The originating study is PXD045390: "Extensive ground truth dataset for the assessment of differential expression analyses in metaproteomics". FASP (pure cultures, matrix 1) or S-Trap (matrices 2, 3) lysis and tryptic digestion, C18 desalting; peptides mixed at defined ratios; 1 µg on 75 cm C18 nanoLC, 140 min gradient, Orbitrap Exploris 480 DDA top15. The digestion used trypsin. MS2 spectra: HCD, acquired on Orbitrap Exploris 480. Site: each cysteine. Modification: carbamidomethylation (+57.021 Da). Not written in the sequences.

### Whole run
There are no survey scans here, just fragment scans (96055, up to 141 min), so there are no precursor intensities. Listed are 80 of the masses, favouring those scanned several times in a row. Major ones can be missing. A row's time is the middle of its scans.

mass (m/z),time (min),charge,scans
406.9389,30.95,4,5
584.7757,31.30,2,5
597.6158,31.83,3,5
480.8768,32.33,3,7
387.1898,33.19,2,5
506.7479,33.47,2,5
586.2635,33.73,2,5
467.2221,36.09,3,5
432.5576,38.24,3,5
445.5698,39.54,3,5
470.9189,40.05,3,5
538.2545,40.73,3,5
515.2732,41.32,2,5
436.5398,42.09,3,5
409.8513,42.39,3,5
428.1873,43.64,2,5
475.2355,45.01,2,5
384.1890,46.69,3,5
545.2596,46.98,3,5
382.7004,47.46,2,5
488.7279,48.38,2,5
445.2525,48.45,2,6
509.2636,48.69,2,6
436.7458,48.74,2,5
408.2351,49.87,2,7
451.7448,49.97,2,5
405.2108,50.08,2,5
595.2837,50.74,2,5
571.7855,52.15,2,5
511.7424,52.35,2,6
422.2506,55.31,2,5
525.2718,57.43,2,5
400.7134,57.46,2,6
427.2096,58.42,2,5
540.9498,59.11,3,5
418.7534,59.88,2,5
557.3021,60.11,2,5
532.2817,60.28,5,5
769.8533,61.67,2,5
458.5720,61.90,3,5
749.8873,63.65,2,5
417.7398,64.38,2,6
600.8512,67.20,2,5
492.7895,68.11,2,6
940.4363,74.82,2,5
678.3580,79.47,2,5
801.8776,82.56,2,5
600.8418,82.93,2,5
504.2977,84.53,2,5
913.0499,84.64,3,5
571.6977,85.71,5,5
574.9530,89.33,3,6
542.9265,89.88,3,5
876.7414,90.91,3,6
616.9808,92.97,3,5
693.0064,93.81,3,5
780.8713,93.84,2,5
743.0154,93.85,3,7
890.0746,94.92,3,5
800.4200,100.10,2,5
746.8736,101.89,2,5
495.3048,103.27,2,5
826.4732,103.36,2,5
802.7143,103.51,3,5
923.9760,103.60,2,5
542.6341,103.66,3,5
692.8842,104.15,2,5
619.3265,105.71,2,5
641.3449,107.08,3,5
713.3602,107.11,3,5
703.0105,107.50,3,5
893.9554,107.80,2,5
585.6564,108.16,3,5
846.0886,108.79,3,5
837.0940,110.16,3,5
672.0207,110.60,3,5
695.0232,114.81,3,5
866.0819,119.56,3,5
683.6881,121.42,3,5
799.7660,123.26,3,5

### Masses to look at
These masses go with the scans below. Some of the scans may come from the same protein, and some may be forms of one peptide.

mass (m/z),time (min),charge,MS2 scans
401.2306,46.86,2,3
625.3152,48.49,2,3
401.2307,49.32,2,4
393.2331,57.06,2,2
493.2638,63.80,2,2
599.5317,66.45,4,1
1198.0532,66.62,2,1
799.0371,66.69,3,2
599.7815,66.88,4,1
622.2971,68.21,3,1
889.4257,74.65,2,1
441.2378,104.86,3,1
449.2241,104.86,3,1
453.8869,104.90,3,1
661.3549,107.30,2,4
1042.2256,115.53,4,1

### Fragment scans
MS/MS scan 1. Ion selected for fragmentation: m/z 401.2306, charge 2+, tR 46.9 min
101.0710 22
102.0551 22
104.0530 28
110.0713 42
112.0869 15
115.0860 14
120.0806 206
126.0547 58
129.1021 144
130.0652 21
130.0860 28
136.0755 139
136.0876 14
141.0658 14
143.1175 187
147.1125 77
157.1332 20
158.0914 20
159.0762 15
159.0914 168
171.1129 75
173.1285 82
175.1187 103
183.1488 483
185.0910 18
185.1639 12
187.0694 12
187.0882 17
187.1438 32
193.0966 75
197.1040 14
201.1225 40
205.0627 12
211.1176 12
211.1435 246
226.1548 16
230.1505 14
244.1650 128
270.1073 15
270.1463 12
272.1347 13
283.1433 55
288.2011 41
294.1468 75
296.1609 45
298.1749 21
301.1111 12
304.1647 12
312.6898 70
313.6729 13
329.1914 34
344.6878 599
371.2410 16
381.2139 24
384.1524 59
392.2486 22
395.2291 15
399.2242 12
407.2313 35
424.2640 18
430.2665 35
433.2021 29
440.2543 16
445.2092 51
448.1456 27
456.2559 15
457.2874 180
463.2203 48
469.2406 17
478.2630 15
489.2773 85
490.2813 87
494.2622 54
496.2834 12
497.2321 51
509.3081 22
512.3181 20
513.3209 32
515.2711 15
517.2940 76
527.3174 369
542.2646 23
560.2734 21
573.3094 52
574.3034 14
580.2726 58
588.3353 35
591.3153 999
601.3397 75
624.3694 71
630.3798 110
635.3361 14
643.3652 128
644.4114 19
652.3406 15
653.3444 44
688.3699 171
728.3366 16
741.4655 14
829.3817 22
Possible peptides:
* LPPSLM[+15.9949]K (0.99)
From: Methionine adenosyltransferase (metK, Q1MMC2, Rhizobium johnstonii)
Assigned peaks: 147.1125 is y1 +K | 294.1468 is y2 +M[+15.9949] | 407.2313 is y3 +L | 494.2622 is y4 +S | 591.3153 is y5 +P | 296.1609 is y5(2+) | 688.3699 is y6 +P | 344.6878 is y6(2+) | 211.1435 is b2 +LP | 395.2291 is b4 +PS | 129.1021 is y1-18 | 130.0860 is y1-17 | 230.1505 is y2-64 | 430.2665 is y4-64 | 527.3174 is y5-64 | 573.3094 is y5-18 | 624.3694 is y6-64 | 312.6898 is y6-64(2+) | 183.1488 is a2 | 173.1285 is SL-28 internal | 185.0910 is PS internal | 201.1225 is SL internal | 298.1749 is PSL internal | 445.2092 is PSLM[+15.9949] internal | 542.2646 is PPSLM[+15.9949] internal | 104.0530 is imm(M)

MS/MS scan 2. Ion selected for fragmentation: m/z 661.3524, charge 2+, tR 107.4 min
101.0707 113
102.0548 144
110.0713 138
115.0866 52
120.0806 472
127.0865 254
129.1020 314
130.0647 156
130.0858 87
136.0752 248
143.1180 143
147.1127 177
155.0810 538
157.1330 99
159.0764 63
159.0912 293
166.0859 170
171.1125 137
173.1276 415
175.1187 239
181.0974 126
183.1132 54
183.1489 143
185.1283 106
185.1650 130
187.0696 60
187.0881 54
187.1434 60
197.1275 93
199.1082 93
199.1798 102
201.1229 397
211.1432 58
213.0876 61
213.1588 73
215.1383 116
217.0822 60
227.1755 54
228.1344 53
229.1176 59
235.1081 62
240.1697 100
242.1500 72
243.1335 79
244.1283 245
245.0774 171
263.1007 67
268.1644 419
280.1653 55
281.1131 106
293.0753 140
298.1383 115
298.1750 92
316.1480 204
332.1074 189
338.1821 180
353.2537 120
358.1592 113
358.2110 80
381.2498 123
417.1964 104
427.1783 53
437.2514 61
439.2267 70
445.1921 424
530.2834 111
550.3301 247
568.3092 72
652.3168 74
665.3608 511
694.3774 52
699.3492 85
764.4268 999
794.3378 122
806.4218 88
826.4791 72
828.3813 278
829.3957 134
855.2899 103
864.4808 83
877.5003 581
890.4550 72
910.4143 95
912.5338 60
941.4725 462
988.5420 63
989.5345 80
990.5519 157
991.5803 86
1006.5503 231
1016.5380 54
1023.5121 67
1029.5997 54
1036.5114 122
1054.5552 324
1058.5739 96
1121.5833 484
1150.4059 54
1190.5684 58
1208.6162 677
Possible peptides:
* ISDEIVDLVYR (0.99)
From: Methionine adenosyltransferase (metK, Q1MMC2, Rhizobium johnstonii)
Assigned peaks: 175.1187 is y1 +R | 338.1821 is y2 +Y | 437.2514 is y3 +V | 550.3301 is y4 +L | 665.3608 is y5 +D | 764.4268 is y6 +V | 877.5003 is y7 +I | 1006.5503 is y8 +E | 1121.5833 is y9 +D | 1208.6162 is y10 +S | 201.1229 is b2 +IS | 316.1480 is b3 +D | 445.1921 is b4 +E | 988.5420 is y8-18 | 989.5345 is y8-17 | 183.1132 is b2-18 | 298.1383 is b3-18 | 427.1783 is b4-18 | 173.1276 is a2 | 417.1964 is a4 | 332.1074 is SDE internal | 358.1592 is DEI internal | 102.0548 is imm(E) | 136.0752 is imm(Y)

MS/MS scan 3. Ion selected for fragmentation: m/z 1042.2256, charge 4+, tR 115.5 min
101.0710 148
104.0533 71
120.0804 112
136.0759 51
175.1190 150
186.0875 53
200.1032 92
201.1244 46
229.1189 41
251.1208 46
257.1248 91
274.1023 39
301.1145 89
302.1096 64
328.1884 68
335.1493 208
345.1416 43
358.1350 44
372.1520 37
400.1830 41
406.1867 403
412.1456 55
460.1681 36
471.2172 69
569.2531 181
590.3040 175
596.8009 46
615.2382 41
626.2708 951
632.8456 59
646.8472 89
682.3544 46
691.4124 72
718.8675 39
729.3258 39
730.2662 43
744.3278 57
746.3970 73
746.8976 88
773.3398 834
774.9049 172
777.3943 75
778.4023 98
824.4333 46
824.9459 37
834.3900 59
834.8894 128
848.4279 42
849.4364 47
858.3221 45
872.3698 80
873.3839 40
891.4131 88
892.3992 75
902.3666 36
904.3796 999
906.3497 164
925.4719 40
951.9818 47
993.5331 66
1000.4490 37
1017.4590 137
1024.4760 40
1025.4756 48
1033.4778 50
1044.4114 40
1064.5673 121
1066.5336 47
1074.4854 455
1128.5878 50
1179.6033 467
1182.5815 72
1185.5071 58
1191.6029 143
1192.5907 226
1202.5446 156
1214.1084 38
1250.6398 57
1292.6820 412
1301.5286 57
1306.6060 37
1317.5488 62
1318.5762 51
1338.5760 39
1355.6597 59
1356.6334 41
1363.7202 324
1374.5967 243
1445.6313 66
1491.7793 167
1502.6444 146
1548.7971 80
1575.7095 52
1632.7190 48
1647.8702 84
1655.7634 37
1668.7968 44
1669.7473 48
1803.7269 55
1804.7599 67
Possible peptides:
* IDVLLHSQSADIAQGVDSAADQQGDEGAGDQGIMFGYACR (0.99)
From: Methionine adenosyltransferase (metK, Q1MMC2, Rhizobium johnstonii)
Assigned peaks: 175.1190 is y1 +R | 335.1493 is y2 +C | 406.1867 is y3 +A | 569.2531 is y4 +Y | 626.2708 is y5 +G | 773.3398 is y6 +F | 904.3796 is y7 +M | 1017.4590 is y8 +I | 1074.4854 is y9 +G | 1202.5446 is y10 +Q | 1374.5967 is y12 +GD | 1445.6313 is y13 +A | 1502.6444 is y14 +G | 1803.7269 is y17 +GDE | 902.3666 is y17(2+) | 229.1189 is b2 +ID | 328.1884 is b3 +V | 691.4124 is b6 +LLH | 993.5331 is b9 +SQS | 1064.5673 is b10 +A | 1179.6033 is b11 +D | 590.3040 is b11(2+) | 1292.6820 is b12 +I | 646.8472 is b12(2+) | 1363.7202 is b13 +A | 682.3544 is b13(2+) | 1491.7793 is b14 +Q | 746.3970 is b14(2+) | 1548.7971 is b15 +G | 774.9049 is b15(2+) | 1647.8702 is b16 +V | 824.4333 is b16(2+) | 925.4719 is b18(2+) +DS | 1000.4490 is y8-17 | 1185.5071 is y10-17 | 951.9818 is b19-18(2+) | 201.1244 is a2 | 186.0875 is QG internal | 200.1032 is AQ internal | 257.1248 is QQ internal | 274.1023 is SAD internal | 301.1145 is QGD internal | 345.1416 is DSAA internal | 358.1350 is GDQG internal | 372.1520 is DQQ internal | 400.1830 is QGVD internal | 101.0710 is imm(Q) | 104.0533 is imm(M) | 120.0804 is imm(F) | 136.0759 is imm(Y) | 746.8976 is b14(2+) isotope

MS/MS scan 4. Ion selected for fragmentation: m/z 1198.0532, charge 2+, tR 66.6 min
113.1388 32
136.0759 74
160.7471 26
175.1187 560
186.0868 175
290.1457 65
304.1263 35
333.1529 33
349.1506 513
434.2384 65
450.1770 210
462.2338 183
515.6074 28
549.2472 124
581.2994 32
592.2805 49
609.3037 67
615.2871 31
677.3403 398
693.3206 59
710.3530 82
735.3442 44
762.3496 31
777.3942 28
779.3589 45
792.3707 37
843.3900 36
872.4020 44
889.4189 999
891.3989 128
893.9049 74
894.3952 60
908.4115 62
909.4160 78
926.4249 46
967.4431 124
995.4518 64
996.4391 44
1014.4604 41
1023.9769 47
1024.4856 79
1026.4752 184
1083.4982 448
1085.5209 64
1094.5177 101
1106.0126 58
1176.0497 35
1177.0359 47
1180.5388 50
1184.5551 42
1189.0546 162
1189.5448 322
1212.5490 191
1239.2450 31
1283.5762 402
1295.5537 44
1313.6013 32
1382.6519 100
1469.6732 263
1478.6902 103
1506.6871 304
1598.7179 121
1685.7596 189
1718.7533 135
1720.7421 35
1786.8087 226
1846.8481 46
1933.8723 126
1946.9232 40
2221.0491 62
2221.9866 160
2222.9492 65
Possible peptides:
* ANYLFTSESVAEGHPDKVCDR (0.99)
From: Methionine adenosyltransferase (metK, Q1MMC2, Rhizobium johnstonii)
Assigned peaks: 175.1187 is y1 +R | 290.1457 is y2 +D | 450.1770 is y3 +C | 549.2472 is y4 +V | 677.3403 is y5 +K | 792.3707 is y6 +D | 889.4189 is y7 +P | 1026.4752 is y8 +H | 1083.4982 is y9 +G | 1212.5490 is y10 +E | 1283.5762 is y11 +A | 1382.6519 is y12 +V | 1469.6732 is y13 +S | 735.3442 is y13(2+) | 1598.7179 is y14 +E | 1685.7596 is y15 +S | 843.3900 is y15(2+) | 1786.8087 is y16 +T | 893.9049 is y16(2+) | 1933.8723 is y17 +F | 967.4431 is y17(2+) | 1023.9769 is y18(2+) +L | 186.0868 is b2 +AN | 349.1506 is b3 +Y | 462.2338 is b4 +L | 609.3037 is b5 +F | 710.3530 is b6 +T | 926.4249 is b8 +SE | 1506.6871 is b14 | 1718.7533 is b16 +PD | 1846.8481 is b17 +K | 872.4020 is y7-17 | 592.2805 is b5-17 | 693.3206 is b6-17 | 779.3589 is b7-18 | 908.4115 is b8-18 | 995.4518 is b9-18 | 996.4391 is b9-17 | 1094.5177 is b10-18 | 434.2384 is a4 | 1478.6902 is a14 | 1189.0546 is precursor-18(2+) | 1189.5448 is precursor-17(2+) | 136.0759 is imm(Y) | 1024.4856 is y18(2+) isotope

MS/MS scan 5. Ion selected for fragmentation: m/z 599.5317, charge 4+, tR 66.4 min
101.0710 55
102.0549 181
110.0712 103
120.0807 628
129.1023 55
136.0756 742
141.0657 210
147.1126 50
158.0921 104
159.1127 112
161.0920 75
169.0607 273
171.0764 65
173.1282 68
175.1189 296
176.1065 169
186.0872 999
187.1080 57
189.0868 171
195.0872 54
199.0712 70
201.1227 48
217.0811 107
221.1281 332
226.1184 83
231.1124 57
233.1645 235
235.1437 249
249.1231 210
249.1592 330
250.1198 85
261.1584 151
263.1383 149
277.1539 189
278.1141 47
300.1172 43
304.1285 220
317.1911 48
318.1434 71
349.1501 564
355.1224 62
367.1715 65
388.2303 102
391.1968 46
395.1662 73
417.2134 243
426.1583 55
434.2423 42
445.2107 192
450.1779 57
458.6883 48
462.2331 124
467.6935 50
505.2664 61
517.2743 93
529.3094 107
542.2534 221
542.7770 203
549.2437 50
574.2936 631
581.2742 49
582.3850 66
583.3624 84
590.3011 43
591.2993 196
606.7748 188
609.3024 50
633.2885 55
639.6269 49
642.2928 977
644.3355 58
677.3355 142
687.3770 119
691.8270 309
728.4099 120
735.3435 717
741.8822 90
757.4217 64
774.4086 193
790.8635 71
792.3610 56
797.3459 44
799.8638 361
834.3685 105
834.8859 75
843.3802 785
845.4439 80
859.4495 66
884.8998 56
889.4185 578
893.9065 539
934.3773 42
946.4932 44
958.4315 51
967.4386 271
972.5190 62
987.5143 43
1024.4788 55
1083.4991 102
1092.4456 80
The same neutral mass as scan 4, in a different charge state and at about the same time. Shared peaks include scan 4's y5, y6, y7, y9, y13(2+), y15(2+), y16(2+) and y17(2+).
Possible peptides:
* ANYLFTSESVAEGHPDKVCDR (0.99)
From: Methionine adenosyltransferase (metK, Q1MMC2, Rhizobium johnstonii)
Assigned peaks: 175.1189 is y1 +R | 450.1779 is y3 +CD | 549.2437 is y4 +V | 677.3355 is y5 +K | 792.3610 is y6 +D | 889.4185 is y7 +P | 445.2107 is y7(2+) | 1083.4991 is y9 +GH | 542.2534 is y9(2+) | 606.7748 is y10(2+) +E | 642.2928 is y11(2+) +A | 691.8270 is y12(2+) +V | 735.3435 is y13(2+) +S | 799.8638 is y14(2+) +E | 843.3802 is y15(2+) +S | 893.9065 is y16(2+) +T | 967.4386 is y17(2+) +F | 186.0872 is b2 +AN | 349.1501 is b3 +Y | 462.2331 is b4 +L | 609.3024 is b5 +F | 217.0811 is y3-17(2+) | 633.2885 is y11-18(2+) | 790.8635 is y14-18(2+) | 834.3685 is y15-18(2+) | 884.8998 is y16-18(2+) | 958.4315 is y17-18(2+) | 169.0607 is b2-17 | 158.0921 is a2 | 434.2423 is a4 | 159.1127 is SV-28 internal | 161.0920 is TS-28 internal | 171.0764 is TS-18 internal | 187.1080 is SV internal | 189.0868 is TS internal | 195.0872 is GH internal | 221.1281 is FT-28 internal | 231.1124 is FT-18 internal | 233.1645 is LF-28 internal | 249.1231 is FT internal | 249.1592 is YL-28 internal | 250.1198 is NY-28 internal | 261.1584 is LF internal | 277.1539 is YL internal | 278.1141 is NY internal | 391.1968 is NYL internal | 395.1662 is AEGH internal | 102.0549 is imm(E) | 110.0712 is imm(H) | 120.0807 is imm(F) | 136.0756 is imm(Y)

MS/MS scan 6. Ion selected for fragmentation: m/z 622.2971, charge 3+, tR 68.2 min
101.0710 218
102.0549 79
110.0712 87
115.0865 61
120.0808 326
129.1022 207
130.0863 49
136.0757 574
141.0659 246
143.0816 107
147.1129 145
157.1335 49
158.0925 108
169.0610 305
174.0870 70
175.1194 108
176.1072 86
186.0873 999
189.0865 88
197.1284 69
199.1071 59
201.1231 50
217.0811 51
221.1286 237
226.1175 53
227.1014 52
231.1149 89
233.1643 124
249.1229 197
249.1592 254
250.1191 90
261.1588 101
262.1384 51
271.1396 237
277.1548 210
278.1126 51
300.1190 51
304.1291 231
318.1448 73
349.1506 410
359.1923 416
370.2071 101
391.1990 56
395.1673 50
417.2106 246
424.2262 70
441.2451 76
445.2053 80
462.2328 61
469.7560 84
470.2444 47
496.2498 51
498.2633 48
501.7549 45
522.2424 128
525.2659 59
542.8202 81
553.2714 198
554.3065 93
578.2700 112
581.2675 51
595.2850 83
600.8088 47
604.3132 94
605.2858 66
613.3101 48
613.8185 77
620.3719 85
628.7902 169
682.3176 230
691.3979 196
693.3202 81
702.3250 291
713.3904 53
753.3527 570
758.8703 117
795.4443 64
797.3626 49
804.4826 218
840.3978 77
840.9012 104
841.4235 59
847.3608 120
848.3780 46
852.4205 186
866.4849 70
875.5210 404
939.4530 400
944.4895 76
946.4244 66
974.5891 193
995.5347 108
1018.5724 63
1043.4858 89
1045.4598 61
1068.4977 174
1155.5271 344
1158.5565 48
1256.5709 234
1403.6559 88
Against scan 4, the neutral mass is about 530.22 Da lighter. The peaks in common include scan 4's b2, b3 and b4. Shifted by that mass: scan 4's y5 to 147.1129 (y1 here), y7 to 359.1923 (y3 here), y8 to 496.2498 (y4 here), y9 to 553.2714 (y5 here), y10 to 682.3176 (y6 here).
Possible peptides:
* ANYLFTSESVAEGHPDK (0.99)
From: Methionine adenosyltransferase (metK, Q1MMC2, Rhizobium johnstonii)
Assigned peaks: 147.1129 is y1 +K | 262.1384 is y2 +D | 359.1923 is y3 +P | 496.2498 is y4 +H | 553.2714 is y5 +G | 682.3176 is y6 +E | 753.3527 is y7 +A | 852.4205 is y8 +V | 939.4530 is y9 +S | 1068.4977 is y10 +E | 1155.5271 is y11 +S | 578.2700 is y11(2+) | 1256.5709 is y12 +T | 628.7902 is y12(2+) | 702.3250 is y13(2+) +F | 758.8703 is y14(2+) +L | 840.3978 is y15(2+) +Y | 186.0873 is b2 +AN | 349.1506 is b3 +Y | 462.2328 is b4 +L | 129.1022 is y1-18 | 130.0863 is y1-17 | 169.0610 is b2-17 | 445.2053 is b4-17 | 693.3202 is b6-17 | 158.0925 is a2 | 189.0865 is TS internal | 217.0811 is SE internal | 221.1286 is FT-28 internal | 231.1149 is FT-18 internal | 233.1643 is LF-28 internal | 249.1229 is FT internal | 249.1592 is YL-28 internal | 250.1191 is NY-28 internal | 261.1588 is LF internal | 277.1548 is YL internal | 278.1126 is NY internal | 391.1990 is NYL internal | 395.1673 is AEGH internal | 424.2262 is YLF internal | 102.0549 is imm(E) | 110.0712 is imm(H) | 120.0808 is imm(F) | 136.0757 is imm(Y) | 840.9012 is y15(2+) isotope
Another precursor seems to contribute: AAQVALATATLSK [z=2] - 143.0816 is b2 | 271.1396 is b3 | 370.2071 is b4 | 441.2451 is b5 | 691.3979 is y7 | 804.4826 is y8 | 875.5210 is y9 | 974.5891 is y10

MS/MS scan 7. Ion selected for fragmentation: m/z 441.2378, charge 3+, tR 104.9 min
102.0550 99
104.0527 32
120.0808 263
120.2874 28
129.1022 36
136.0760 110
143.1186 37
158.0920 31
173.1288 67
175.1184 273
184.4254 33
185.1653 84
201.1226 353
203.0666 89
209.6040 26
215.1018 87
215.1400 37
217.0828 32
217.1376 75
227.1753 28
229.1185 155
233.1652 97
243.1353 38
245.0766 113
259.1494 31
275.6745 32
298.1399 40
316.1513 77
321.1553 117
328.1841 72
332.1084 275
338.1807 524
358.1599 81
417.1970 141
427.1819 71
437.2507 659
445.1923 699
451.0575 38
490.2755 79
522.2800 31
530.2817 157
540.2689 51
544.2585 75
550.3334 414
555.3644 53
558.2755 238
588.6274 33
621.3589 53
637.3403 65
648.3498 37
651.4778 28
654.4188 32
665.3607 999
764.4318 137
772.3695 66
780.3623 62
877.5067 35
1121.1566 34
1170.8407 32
The same neutral mass as scan 2, in a different charge state, but 3 min earlier. Shared peaks include scan 2's b4, y1, y2, y3, y4, y5, y6 and y7.
Possible peptides:
* ISDEIVDLVYR (0.99)
From: Methionine adenosyltransferase (metK, Q1MMC2, Rhizobium johnstonii)
Assigned peaks: 175.1184 is y1 +R | 338.1807 is y2 +Y | 437.2507 is y3 +V | 550.3334 is y4 +L | 665.3607 is y5 +D | 764.4318 is y6 +V | 877.5067 is y7 +I | 201.1226 is b2 +IS | 316.1513 is b3 +D | 445.1923 is b4 +E | 558.2755 is b5 +I | 772.3695 is b7 +VD | 158.0920 is y1-17 | 321.1553 is y2-17 | 298.1399 is b3-18 | 427.1819 is b4-18 | 540.2689 is b5-18 | 173.1288 is a2 | 417.1970 is a4 | 530.2817 is a5 | 203.0666 is SD internal | 215.1018 is VD internal | 215.1400 is EI-28 internal | 217.0828 is DE-28 internal | 229.1185 is DL internal | 243.1353 is EI internal | 245.0766 is DE internal | 328.1841 is IVD internal | 332.1084 is SDE internal | 358.1599 is DEI internal | 102.0550 is imm(E) | 136.0760 is imm(Y)

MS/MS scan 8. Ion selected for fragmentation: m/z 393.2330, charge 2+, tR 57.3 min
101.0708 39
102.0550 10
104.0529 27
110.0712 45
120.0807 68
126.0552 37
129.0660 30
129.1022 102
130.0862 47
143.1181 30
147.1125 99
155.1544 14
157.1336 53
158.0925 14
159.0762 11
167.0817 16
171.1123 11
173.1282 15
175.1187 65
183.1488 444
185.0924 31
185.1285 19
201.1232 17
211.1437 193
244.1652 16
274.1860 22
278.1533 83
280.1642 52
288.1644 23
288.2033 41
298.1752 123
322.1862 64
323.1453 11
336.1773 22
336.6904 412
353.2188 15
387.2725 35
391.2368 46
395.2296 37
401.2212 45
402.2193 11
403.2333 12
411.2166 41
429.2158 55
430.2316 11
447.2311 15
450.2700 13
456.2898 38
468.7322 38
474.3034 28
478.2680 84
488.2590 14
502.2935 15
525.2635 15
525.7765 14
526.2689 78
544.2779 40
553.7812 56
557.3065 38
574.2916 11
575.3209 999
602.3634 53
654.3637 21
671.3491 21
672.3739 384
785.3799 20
Against scan 1, the neutral mass is about 16.00 Da lighter. The peaks in common include that scan's b2, b4 and y1. Moved by the same mass, divided by the ion's charge: scan 1's y2 to 278.1533, y3 to 391.2368, y4 to 478.2680, y5 to 575.3209, y5(2+) to 288.1644.
Possible peptides:
* LPPSLMK (0.99)
From: Methionine adenosyltransferase (metK, Q1MMC2, Rhizobium johnstonii)
Assigned peaks: 147.1125 is y1 +K | 278.1533 is y2 +M | 391.2368 is y3 +L | 478.2680 is y4 +S | 575.3209 is y5 +P | 288.1644 is y5(2+) | 672.3739 is y6 +P | 336.6904 is y6(2+) | 211.1437 is b2 +LP | 395.2296 is b4 +PS | 129.1022 is y1-18 | 130.0862 is y1-17 | 557.3065 is y5-18 | 654.3637 is y6-18 | 183.1488 is a2 | 167.0817 is PS-18 internal | 173.1282 is SL-28 internal | 185.0924 is PS internal | 201.1232 is SL internal | 280.1642 is PSL-18 internal | 298.1752 is PSL internal | 429.2158 is PSLM internal | 526.2689 is PPSLM internal | 104.0529 is imm(M)

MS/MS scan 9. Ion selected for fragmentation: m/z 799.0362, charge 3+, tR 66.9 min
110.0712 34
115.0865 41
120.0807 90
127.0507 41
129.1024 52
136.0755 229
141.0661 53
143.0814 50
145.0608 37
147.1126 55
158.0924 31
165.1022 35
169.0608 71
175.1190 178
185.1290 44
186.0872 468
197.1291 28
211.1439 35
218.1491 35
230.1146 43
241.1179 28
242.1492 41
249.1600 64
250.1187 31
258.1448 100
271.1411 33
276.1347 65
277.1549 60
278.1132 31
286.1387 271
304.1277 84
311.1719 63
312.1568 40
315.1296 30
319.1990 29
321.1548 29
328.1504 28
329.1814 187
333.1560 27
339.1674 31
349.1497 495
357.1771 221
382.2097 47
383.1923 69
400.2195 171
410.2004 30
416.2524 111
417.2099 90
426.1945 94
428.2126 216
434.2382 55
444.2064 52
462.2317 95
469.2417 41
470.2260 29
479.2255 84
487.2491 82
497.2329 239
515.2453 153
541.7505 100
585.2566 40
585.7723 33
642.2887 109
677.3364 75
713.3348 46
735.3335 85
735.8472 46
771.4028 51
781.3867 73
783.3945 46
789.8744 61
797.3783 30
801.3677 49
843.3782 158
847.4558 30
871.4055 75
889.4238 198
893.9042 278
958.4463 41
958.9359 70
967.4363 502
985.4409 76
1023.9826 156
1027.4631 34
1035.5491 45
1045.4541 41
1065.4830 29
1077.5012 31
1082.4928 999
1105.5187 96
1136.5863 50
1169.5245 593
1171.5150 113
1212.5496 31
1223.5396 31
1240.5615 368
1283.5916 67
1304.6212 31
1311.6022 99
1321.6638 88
Same neutral mass as scan 4, in a different charge state and at about the same time. Recurring here: scan 4's y7, y10, y11, y13(2+), y15(2+), y16(2+), y17(2+) and y18(2+).
Possible peptides:
* ANYLFTSESVAEGHPDKVCDR (0.99)
From: Methionine adenosyltransferase (metK, Q1MMC2, Rhizobium johnstonii)
Assigned peaks: 175.1190 is y1 +R | 677.3364 is y5 | 339.1674 is y5(2+) | 889.4238 is y7 +PD | 1212.5496 is y10 +EGH | 1283.5916 is y11 +A | 642.2887 is y11(2+) | 735.3335 is y13(2+) +SV | 843.3782 is y15(2+) +SE | 893.9042 is y16(2+) +T | 967.4363 is y17(2+) +F | 1023.9826 is y18(2+) +L | 1105.5187 is y19(2+) +Y | 186.0872 is b2 +AN | 349.1497 is b3 +Y | 462.2317 is b4 +L | 797.3783 is b7 +FTS | 871.4055 is y7-18 | 1065.4830 is y9-18 | 958.4463 is y17-18(2+) | 958.9359 is y17-17(2+) | 169.0608 is b2-17 | 158.0924 is a2 | 321.1548 is a3 | 434.2382 is a4 | 258.1448 is SVA internal | 357.1771 is VAEG internal | 110.0712 is imm(H) | 120.0807 is imm(F) | 136.0755 is imm(Y)

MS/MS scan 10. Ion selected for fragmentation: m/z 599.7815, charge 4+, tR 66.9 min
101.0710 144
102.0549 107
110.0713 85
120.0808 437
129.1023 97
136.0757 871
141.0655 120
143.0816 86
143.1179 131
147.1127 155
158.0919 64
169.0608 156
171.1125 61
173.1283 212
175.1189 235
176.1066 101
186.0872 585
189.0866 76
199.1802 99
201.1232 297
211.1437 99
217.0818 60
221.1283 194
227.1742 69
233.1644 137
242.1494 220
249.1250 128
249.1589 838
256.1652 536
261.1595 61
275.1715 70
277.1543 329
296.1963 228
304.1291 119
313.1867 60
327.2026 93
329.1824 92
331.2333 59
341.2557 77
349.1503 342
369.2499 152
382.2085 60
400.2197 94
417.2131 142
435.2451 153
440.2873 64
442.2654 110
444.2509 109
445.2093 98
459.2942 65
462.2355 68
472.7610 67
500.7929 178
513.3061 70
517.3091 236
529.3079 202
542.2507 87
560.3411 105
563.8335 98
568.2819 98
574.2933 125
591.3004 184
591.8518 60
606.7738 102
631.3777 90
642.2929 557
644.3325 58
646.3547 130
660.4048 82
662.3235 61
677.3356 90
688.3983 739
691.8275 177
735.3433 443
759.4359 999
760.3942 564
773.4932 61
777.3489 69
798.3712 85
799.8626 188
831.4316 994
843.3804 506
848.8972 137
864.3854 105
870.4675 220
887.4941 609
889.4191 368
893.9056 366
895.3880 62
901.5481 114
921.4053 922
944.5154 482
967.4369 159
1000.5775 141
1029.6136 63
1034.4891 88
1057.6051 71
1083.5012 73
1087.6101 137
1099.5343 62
Possible peptides:
* ANYLFTSESVAEGHPDKVCDR as its M+1 isotope (0.99)
From: Methionine adenosyltransferase (metK, Q1MMC2, Rhizobium johnstonii)
Assigned peaks: 175.1189 is y1 +R | 677.3356 is y5 | 889.4191 is y7 +PD | 445.2093 is y7(2+) | 1083.5012 is y9 +GH | 542.2507 is y9(2+) | 606.7738 is y10(2+) +E | 642.2929 is y11(2+) +A | 691.8275 is y12(2+) +V | 735.3433 is y13(2+) +S | 799.8626 is y14(2+) +E | 843.3804 is y15(2+) +S | 893.9056 is y16(2+) +T | 967.4369 is y17(2+) +F | 186.0872 is b2 +AN | 349.1503 is b3 +Y | 462.2355 is b4 +L | 169.0608 is b2-17 | 158.0919 is a2 | 102.0549 is imm(E) | 110.0713 is imm(H) | 120.0808 is imm(F) | 136.0757 is imm(Y)

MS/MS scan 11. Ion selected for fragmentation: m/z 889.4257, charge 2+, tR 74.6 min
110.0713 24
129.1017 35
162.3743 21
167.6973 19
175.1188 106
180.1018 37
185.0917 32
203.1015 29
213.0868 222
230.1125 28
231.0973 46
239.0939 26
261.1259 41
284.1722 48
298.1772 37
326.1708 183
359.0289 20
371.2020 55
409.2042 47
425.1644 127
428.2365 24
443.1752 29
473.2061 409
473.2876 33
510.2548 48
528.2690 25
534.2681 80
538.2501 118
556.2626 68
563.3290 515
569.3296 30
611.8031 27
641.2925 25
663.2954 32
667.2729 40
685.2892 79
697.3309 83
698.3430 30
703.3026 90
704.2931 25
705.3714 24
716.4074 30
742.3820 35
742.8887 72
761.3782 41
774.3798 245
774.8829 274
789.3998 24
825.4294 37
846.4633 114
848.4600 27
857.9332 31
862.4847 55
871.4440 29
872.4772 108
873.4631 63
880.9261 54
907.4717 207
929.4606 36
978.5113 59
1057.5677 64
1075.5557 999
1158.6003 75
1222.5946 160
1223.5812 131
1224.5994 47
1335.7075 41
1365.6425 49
Possible peptides:
* ETPDLM[+15.9949]PAPIYYSHK (0.99)
From: Methionine adenosyltransferase (metK, Q1MMC2, Rhizobium johnstonii)
Assigned peaks: 284.1722 is y2 +HK | 371.2020 is y3 +S | 534.2681 is y4 +Y | 697.3309 is y5 +Y | 907.4717 is y7 +PI | 978.5113 is y8 +A | 1075.5557 is y9 +P | 1222.5946 is y10 +M[+15.9949] | 611.8031 is y10(2+) | 774.3798 is y13(2+) +PDL | 231.0973 is b2 +ET | 443.1752 is b4 +PD | 556.2626 is b5 +L | 703.3026 is b6 +M[+15.9949] | 129.1017 is y1-18 | 1158.6003 is y10-64 | 742.3820 is y13-64(2+) | 213.0868 is b2-18 | 425.1644 is b4-18 | 538.2501 is b5-18 | 685.2892 is b6-18 | 203.1015 is a2 | 528.2690 is a5 | 880.9261 is precursor-17(2+) | 261.1259 is LM[+15.9949] internal | 326.1708 is PDL internal | 473.2061 is PDLM[+15.9949] internal | 110.0713 is imm(H) | 774.8829 is y13(2+) isotope

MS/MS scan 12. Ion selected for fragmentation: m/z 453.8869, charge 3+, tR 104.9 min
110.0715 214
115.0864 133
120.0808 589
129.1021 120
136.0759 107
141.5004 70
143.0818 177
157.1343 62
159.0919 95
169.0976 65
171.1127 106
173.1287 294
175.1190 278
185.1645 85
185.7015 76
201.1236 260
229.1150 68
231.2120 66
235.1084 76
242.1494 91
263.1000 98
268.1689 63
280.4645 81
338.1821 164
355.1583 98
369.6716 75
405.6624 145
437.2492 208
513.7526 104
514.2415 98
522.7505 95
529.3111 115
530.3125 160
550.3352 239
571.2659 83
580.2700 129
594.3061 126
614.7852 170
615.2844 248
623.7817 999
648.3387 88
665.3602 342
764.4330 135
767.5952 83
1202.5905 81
Compared with scan 7, the neutral mass is about 37.95 Da heavier. Shared peaks include scan 7's b2, y1, y2, y3, y4, y5 and y6.
Possible peptides:
* ISDEIVDLVYR, carrying a calcium ion in place of two protons (+37.947 Da) at an undetermined site (0.90)
From: Methionine adenosyltransferase (metK, Q1MMC2, Rhizobium johnstonii)
Assigned peaks: 175.1190 is y1 +R | 338.1821 is y2 +Y | 437.2492 is y3 +V | 550.3352 is y4 +L | 665.3602 is y5 +D | 764.4330 is y6 +V | 522.7505 is y8(2+) +E[+37.9469]I | 580.2700 is y9(2+) +D | 623.7817 is y10(2+) +S | 201.1236 is b2 +IS | 648.3387 is y5-17 | 513.7526 is y8-18(2+) | 514.2415 is y8-17(2+) | 571.2659 is y9-18(2+) | 614.7852 is y10-18(2+) | 173.1287 is a2 | 136.0759 is imm(Y) | 615.2844 is y10-18(2+) isotope

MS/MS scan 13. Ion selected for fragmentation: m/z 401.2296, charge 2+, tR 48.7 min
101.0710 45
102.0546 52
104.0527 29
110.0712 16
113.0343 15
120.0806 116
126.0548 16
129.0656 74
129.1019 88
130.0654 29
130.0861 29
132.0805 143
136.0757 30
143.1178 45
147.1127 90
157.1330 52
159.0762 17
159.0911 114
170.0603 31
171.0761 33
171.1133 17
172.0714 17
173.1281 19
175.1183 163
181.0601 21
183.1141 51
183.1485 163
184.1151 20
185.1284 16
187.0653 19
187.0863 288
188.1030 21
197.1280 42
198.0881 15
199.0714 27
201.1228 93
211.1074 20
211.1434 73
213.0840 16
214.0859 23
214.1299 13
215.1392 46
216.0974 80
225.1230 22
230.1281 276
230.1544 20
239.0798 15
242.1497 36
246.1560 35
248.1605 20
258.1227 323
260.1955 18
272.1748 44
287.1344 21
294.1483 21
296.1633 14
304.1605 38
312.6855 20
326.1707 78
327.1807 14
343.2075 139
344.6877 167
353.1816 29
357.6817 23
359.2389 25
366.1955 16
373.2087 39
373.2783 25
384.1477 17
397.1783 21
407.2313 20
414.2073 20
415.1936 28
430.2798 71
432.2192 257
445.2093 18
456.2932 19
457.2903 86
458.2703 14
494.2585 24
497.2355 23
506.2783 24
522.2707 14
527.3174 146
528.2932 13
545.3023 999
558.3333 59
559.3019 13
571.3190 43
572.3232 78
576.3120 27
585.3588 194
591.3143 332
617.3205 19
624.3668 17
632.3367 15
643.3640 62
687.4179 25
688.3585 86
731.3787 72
The same precursor as scan 1, but 2 min later. The peaks in common include that scan's y1, y2, y3, y4, y5, y5(2+), y6 and y6(2+).
Possible peptides:
* LPPSLM[+15.9949]K (0.99)
From: Methionine adenosyltransferase (metK, Q1MMC2, Rhizobium johnstonii)
Assigned peaks: 147.1127 is y1 +K | 294.1483 is y2 +M[+15.9949] | 407.2313 is y3 +L | 494.2585 is y4 +S | 591.3143 is y5 +P | 296.1633 is y5(2+) | 688.3585 is y6 +P | 344.6877 is y6(2+) | 211.1434 is b2 +LP | 129.1019 is y1-18 | 130.0861 is y1-17 | 527.3174 is y5-64 | 624.3668 is y6-64 | 183.1485 is a2 | 104.0527 is imm(M)

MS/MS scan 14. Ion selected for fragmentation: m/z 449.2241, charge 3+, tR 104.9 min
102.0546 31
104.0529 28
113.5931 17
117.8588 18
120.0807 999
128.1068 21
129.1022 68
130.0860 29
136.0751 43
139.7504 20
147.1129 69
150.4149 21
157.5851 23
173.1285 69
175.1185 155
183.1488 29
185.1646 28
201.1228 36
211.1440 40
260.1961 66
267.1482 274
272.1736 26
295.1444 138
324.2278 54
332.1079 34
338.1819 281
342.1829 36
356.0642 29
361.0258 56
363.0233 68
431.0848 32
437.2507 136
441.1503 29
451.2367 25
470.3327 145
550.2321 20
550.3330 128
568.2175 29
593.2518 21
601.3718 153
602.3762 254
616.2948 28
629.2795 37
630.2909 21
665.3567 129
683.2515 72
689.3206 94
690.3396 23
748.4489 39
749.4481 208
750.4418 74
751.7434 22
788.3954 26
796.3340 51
Against scan 7, the neutral mass is about 23.96 Da heavier. Recurring here: scan 7's b2, y1, y2, y3 and y4. Moved by the same mass: scan 7's b7 to 796.3340, y5 to 689.3206, y6 to 788.3954.
Possible peptides:
* ISDEIVDLVYR + an aluminium ion in place of three protons (+23.958 Da) (site open) (0.90)
From: Methionine adenosyltransferase (metK, Q1MMC2, Rhizobium johnstonii)
Assigned peaks: 175.1185 is y1 +R | 338.1819 is y2 +Y | 437.2507 is y3 +V | 550.3330 is y4 +L | 689.3206 is y5 +D[+23.9581] | 788.3954 is y6 +V | 451.2367 is y7(2+) +I | 201.1228 is b2 +IS | 796.3340 is b7 | 173.1285 is a2 | 332.1079 is SDE internal | 102.0546 is imm(E) | 136.0751 is imm(Y)

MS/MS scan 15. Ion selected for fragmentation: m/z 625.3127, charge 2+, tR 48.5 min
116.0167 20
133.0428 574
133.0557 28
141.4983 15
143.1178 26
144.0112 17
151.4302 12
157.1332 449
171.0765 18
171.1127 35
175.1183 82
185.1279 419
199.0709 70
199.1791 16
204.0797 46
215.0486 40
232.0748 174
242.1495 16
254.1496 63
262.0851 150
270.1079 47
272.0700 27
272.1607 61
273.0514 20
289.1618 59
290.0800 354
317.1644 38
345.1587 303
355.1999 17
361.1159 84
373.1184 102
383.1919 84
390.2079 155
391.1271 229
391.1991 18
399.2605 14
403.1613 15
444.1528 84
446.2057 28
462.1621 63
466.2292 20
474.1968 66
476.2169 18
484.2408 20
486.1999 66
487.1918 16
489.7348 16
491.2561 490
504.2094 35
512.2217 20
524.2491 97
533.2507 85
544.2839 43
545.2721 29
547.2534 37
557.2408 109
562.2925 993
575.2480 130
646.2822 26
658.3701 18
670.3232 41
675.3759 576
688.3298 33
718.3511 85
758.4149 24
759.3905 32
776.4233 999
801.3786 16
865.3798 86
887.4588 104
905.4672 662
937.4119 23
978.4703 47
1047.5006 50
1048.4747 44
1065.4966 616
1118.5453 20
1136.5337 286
Possible peptides:
* IACETLATTNR (0.99)
From: Methionine adenosyltransferase (metK, Q1MMC2, Rhizobium johnstonii)
Assigned peaks: 175.1183 is y1 +R | 289.1618 is y2 +N | 390.2079 is y3 +T | 491.2561 is y4 +T | 562.2925 is y5 +A | 675.3759 is y6 +L | 776.4233 is y7 +T | 905.4672 is y8 +E | 1065.4966 is y9 +C | 533.2507 is y9(2+) | 1136.5337 is y10 +A | 185.1279 is b2 +IA | 345.1587 is b3 +C | 474.1968 is b4 +E | 575.2480 is b5 +T | 688.3298 is b6 +L | 544.2839 is y5-18 | 758.4149 is y7-18 | 759.3905 is y7-17 | 887.4588 is y8-18 | 1048.4747 is y9-17 | 524.2491 is y9-18(2+) | 557.2408 is b5-18 | 670.3232 is b6-18 | 157.1332 is a2 | 317.1644 is a3 | 446.2057 is a4 | 547.2534 is a5 | 204.0797 is AC-28 internal | 232.0748 is AC internal | 262.0851 is CE-28 internal | 272.0700 is CE-18 internal | 290.0800 is CE internal | 361.1159 is ACE internal | 373.1184 is CET-18 internal | 391.1271 is CET internal | 462.1621 is ACET internal | 504.2094 is CETL internal | 133.0428 is imm(C(cam))

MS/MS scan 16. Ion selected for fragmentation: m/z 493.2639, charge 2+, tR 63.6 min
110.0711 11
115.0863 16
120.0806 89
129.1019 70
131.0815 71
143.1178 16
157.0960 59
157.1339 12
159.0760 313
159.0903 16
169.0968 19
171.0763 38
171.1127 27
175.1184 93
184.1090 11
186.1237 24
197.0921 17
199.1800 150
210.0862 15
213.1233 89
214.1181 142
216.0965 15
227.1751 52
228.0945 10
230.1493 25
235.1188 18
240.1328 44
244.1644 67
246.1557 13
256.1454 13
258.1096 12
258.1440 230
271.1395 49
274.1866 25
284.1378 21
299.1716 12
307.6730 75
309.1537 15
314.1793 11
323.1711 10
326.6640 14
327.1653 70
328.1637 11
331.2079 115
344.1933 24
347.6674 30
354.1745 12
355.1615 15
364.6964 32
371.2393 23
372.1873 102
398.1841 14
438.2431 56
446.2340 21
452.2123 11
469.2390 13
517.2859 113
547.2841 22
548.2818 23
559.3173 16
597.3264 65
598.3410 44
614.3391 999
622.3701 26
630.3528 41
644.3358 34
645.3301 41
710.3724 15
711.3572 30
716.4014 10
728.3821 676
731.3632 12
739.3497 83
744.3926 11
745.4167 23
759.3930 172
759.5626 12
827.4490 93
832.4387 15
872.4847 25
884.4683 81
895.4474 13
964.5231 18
Possible peptides:
* TGVNPWGVR (0.99)
From: Methionine adenosyltransferase (metK, Q1MMC2, Rhizobium johnstonii)
Assigned peaks: 175.1184 is y1 +R | 274.1866 is y2 +V | 331.2079 is y3 +G | 517.2859 is y4 +W | 614.3391 is y5 +P | 307.6730 is y5(2+) | 728.3821 is y6 +N | 364.6964 is y6(2+) | 827.4490 is y7 +V | 884.4683 is y8 +G | 159.0760 is b2 +TG | 258.1440 is b3 +V | 372.1873 is b4 +N | 469.2390 is b5 +P | 314.1793 is y3-17 | 711.3572 is y6-17 | 240.1328 is b3-18 | 354.1745 is b4-18 | 355.1615 is b4-17 | 452.2123 is b5-17 | 131.0815 is a2 | 230.1493 is a3 | 344.1933 is a4 | 129.1019 is GV-28 internal | 157.0960 is GV internal | 186.1237 is VN-28 internal | 214.1181 is VN internal | 256.1454 is PW-28 internal | 271.1395 is GVN internal | 284.1378 is PW internal | 398.1841 is NPW internal | 159.0903 is imm(W)
Another precursor seems to contribute: IIEAIAEAR [z=2] - 227.1751 is b2 | 246.1557 is y2 | 446.2340 is y4 | 559.3173 is y5 | 630.3528 is y6 | 759.3930 is y7 | 872.4847 is y8

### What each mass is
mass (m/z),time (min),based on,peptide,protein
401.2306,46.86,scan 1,LPPSLM[+15.9949]K,metK
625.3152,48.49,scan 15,IACETLATTNR,metK
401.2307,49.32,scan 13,LPPSLM[+15.9949]K,metK
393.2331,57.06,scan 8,LPPSLMK,metK
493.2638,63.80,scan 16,TGVNPWGVR,metK
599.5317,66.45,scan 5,ANYLFTSESVAEGHPDKVCDR,metK
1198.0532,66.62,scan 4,ANYLFTSESVAEGHPDKVCDR,metK
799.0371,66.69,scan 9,ANYLFTSESVAEGHPDKVCDR,metK
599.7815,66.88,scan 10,ANYLFTSESVAEGHPDKVCDR as its M+1 isotope,metK
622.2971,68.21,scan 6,ANYLFTSESVAEGHPDK,metK
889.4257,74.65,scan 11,ETPDLM[+15.9949]PAPIYYSHK,metK
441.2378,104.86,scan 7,ISDEIVDLVYR,metK
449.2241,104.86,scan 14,"ISDEIVDLVYR and an aluminium ion in place of three protons (+23.958 Da), position not fixed by the fragments",metK
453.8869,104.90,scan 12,ISDEIVDLVYR with a calcium ion in place of two protons (+37.947 Da) (unlocalised),metK
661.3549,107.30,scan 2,ISDEIVDLVYR,metK
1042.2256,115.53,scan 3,IDVLLHSQSADIAQGVDSAADQQGDEGAGDQGIMFGYACR,metK

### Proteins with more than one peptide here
- Scans 1, 2, 3, 4, 5, 6, 7, 8, 9, 10, 11, 12, 13, 14, 15 and 16: 8 peptides of Methionine adenosyltransferase (metK, Q1MMC2, Rhizobium johnstonii). These scans cover residues 3-34, 39-58, 67-73 and 112-166 of its 412 residues.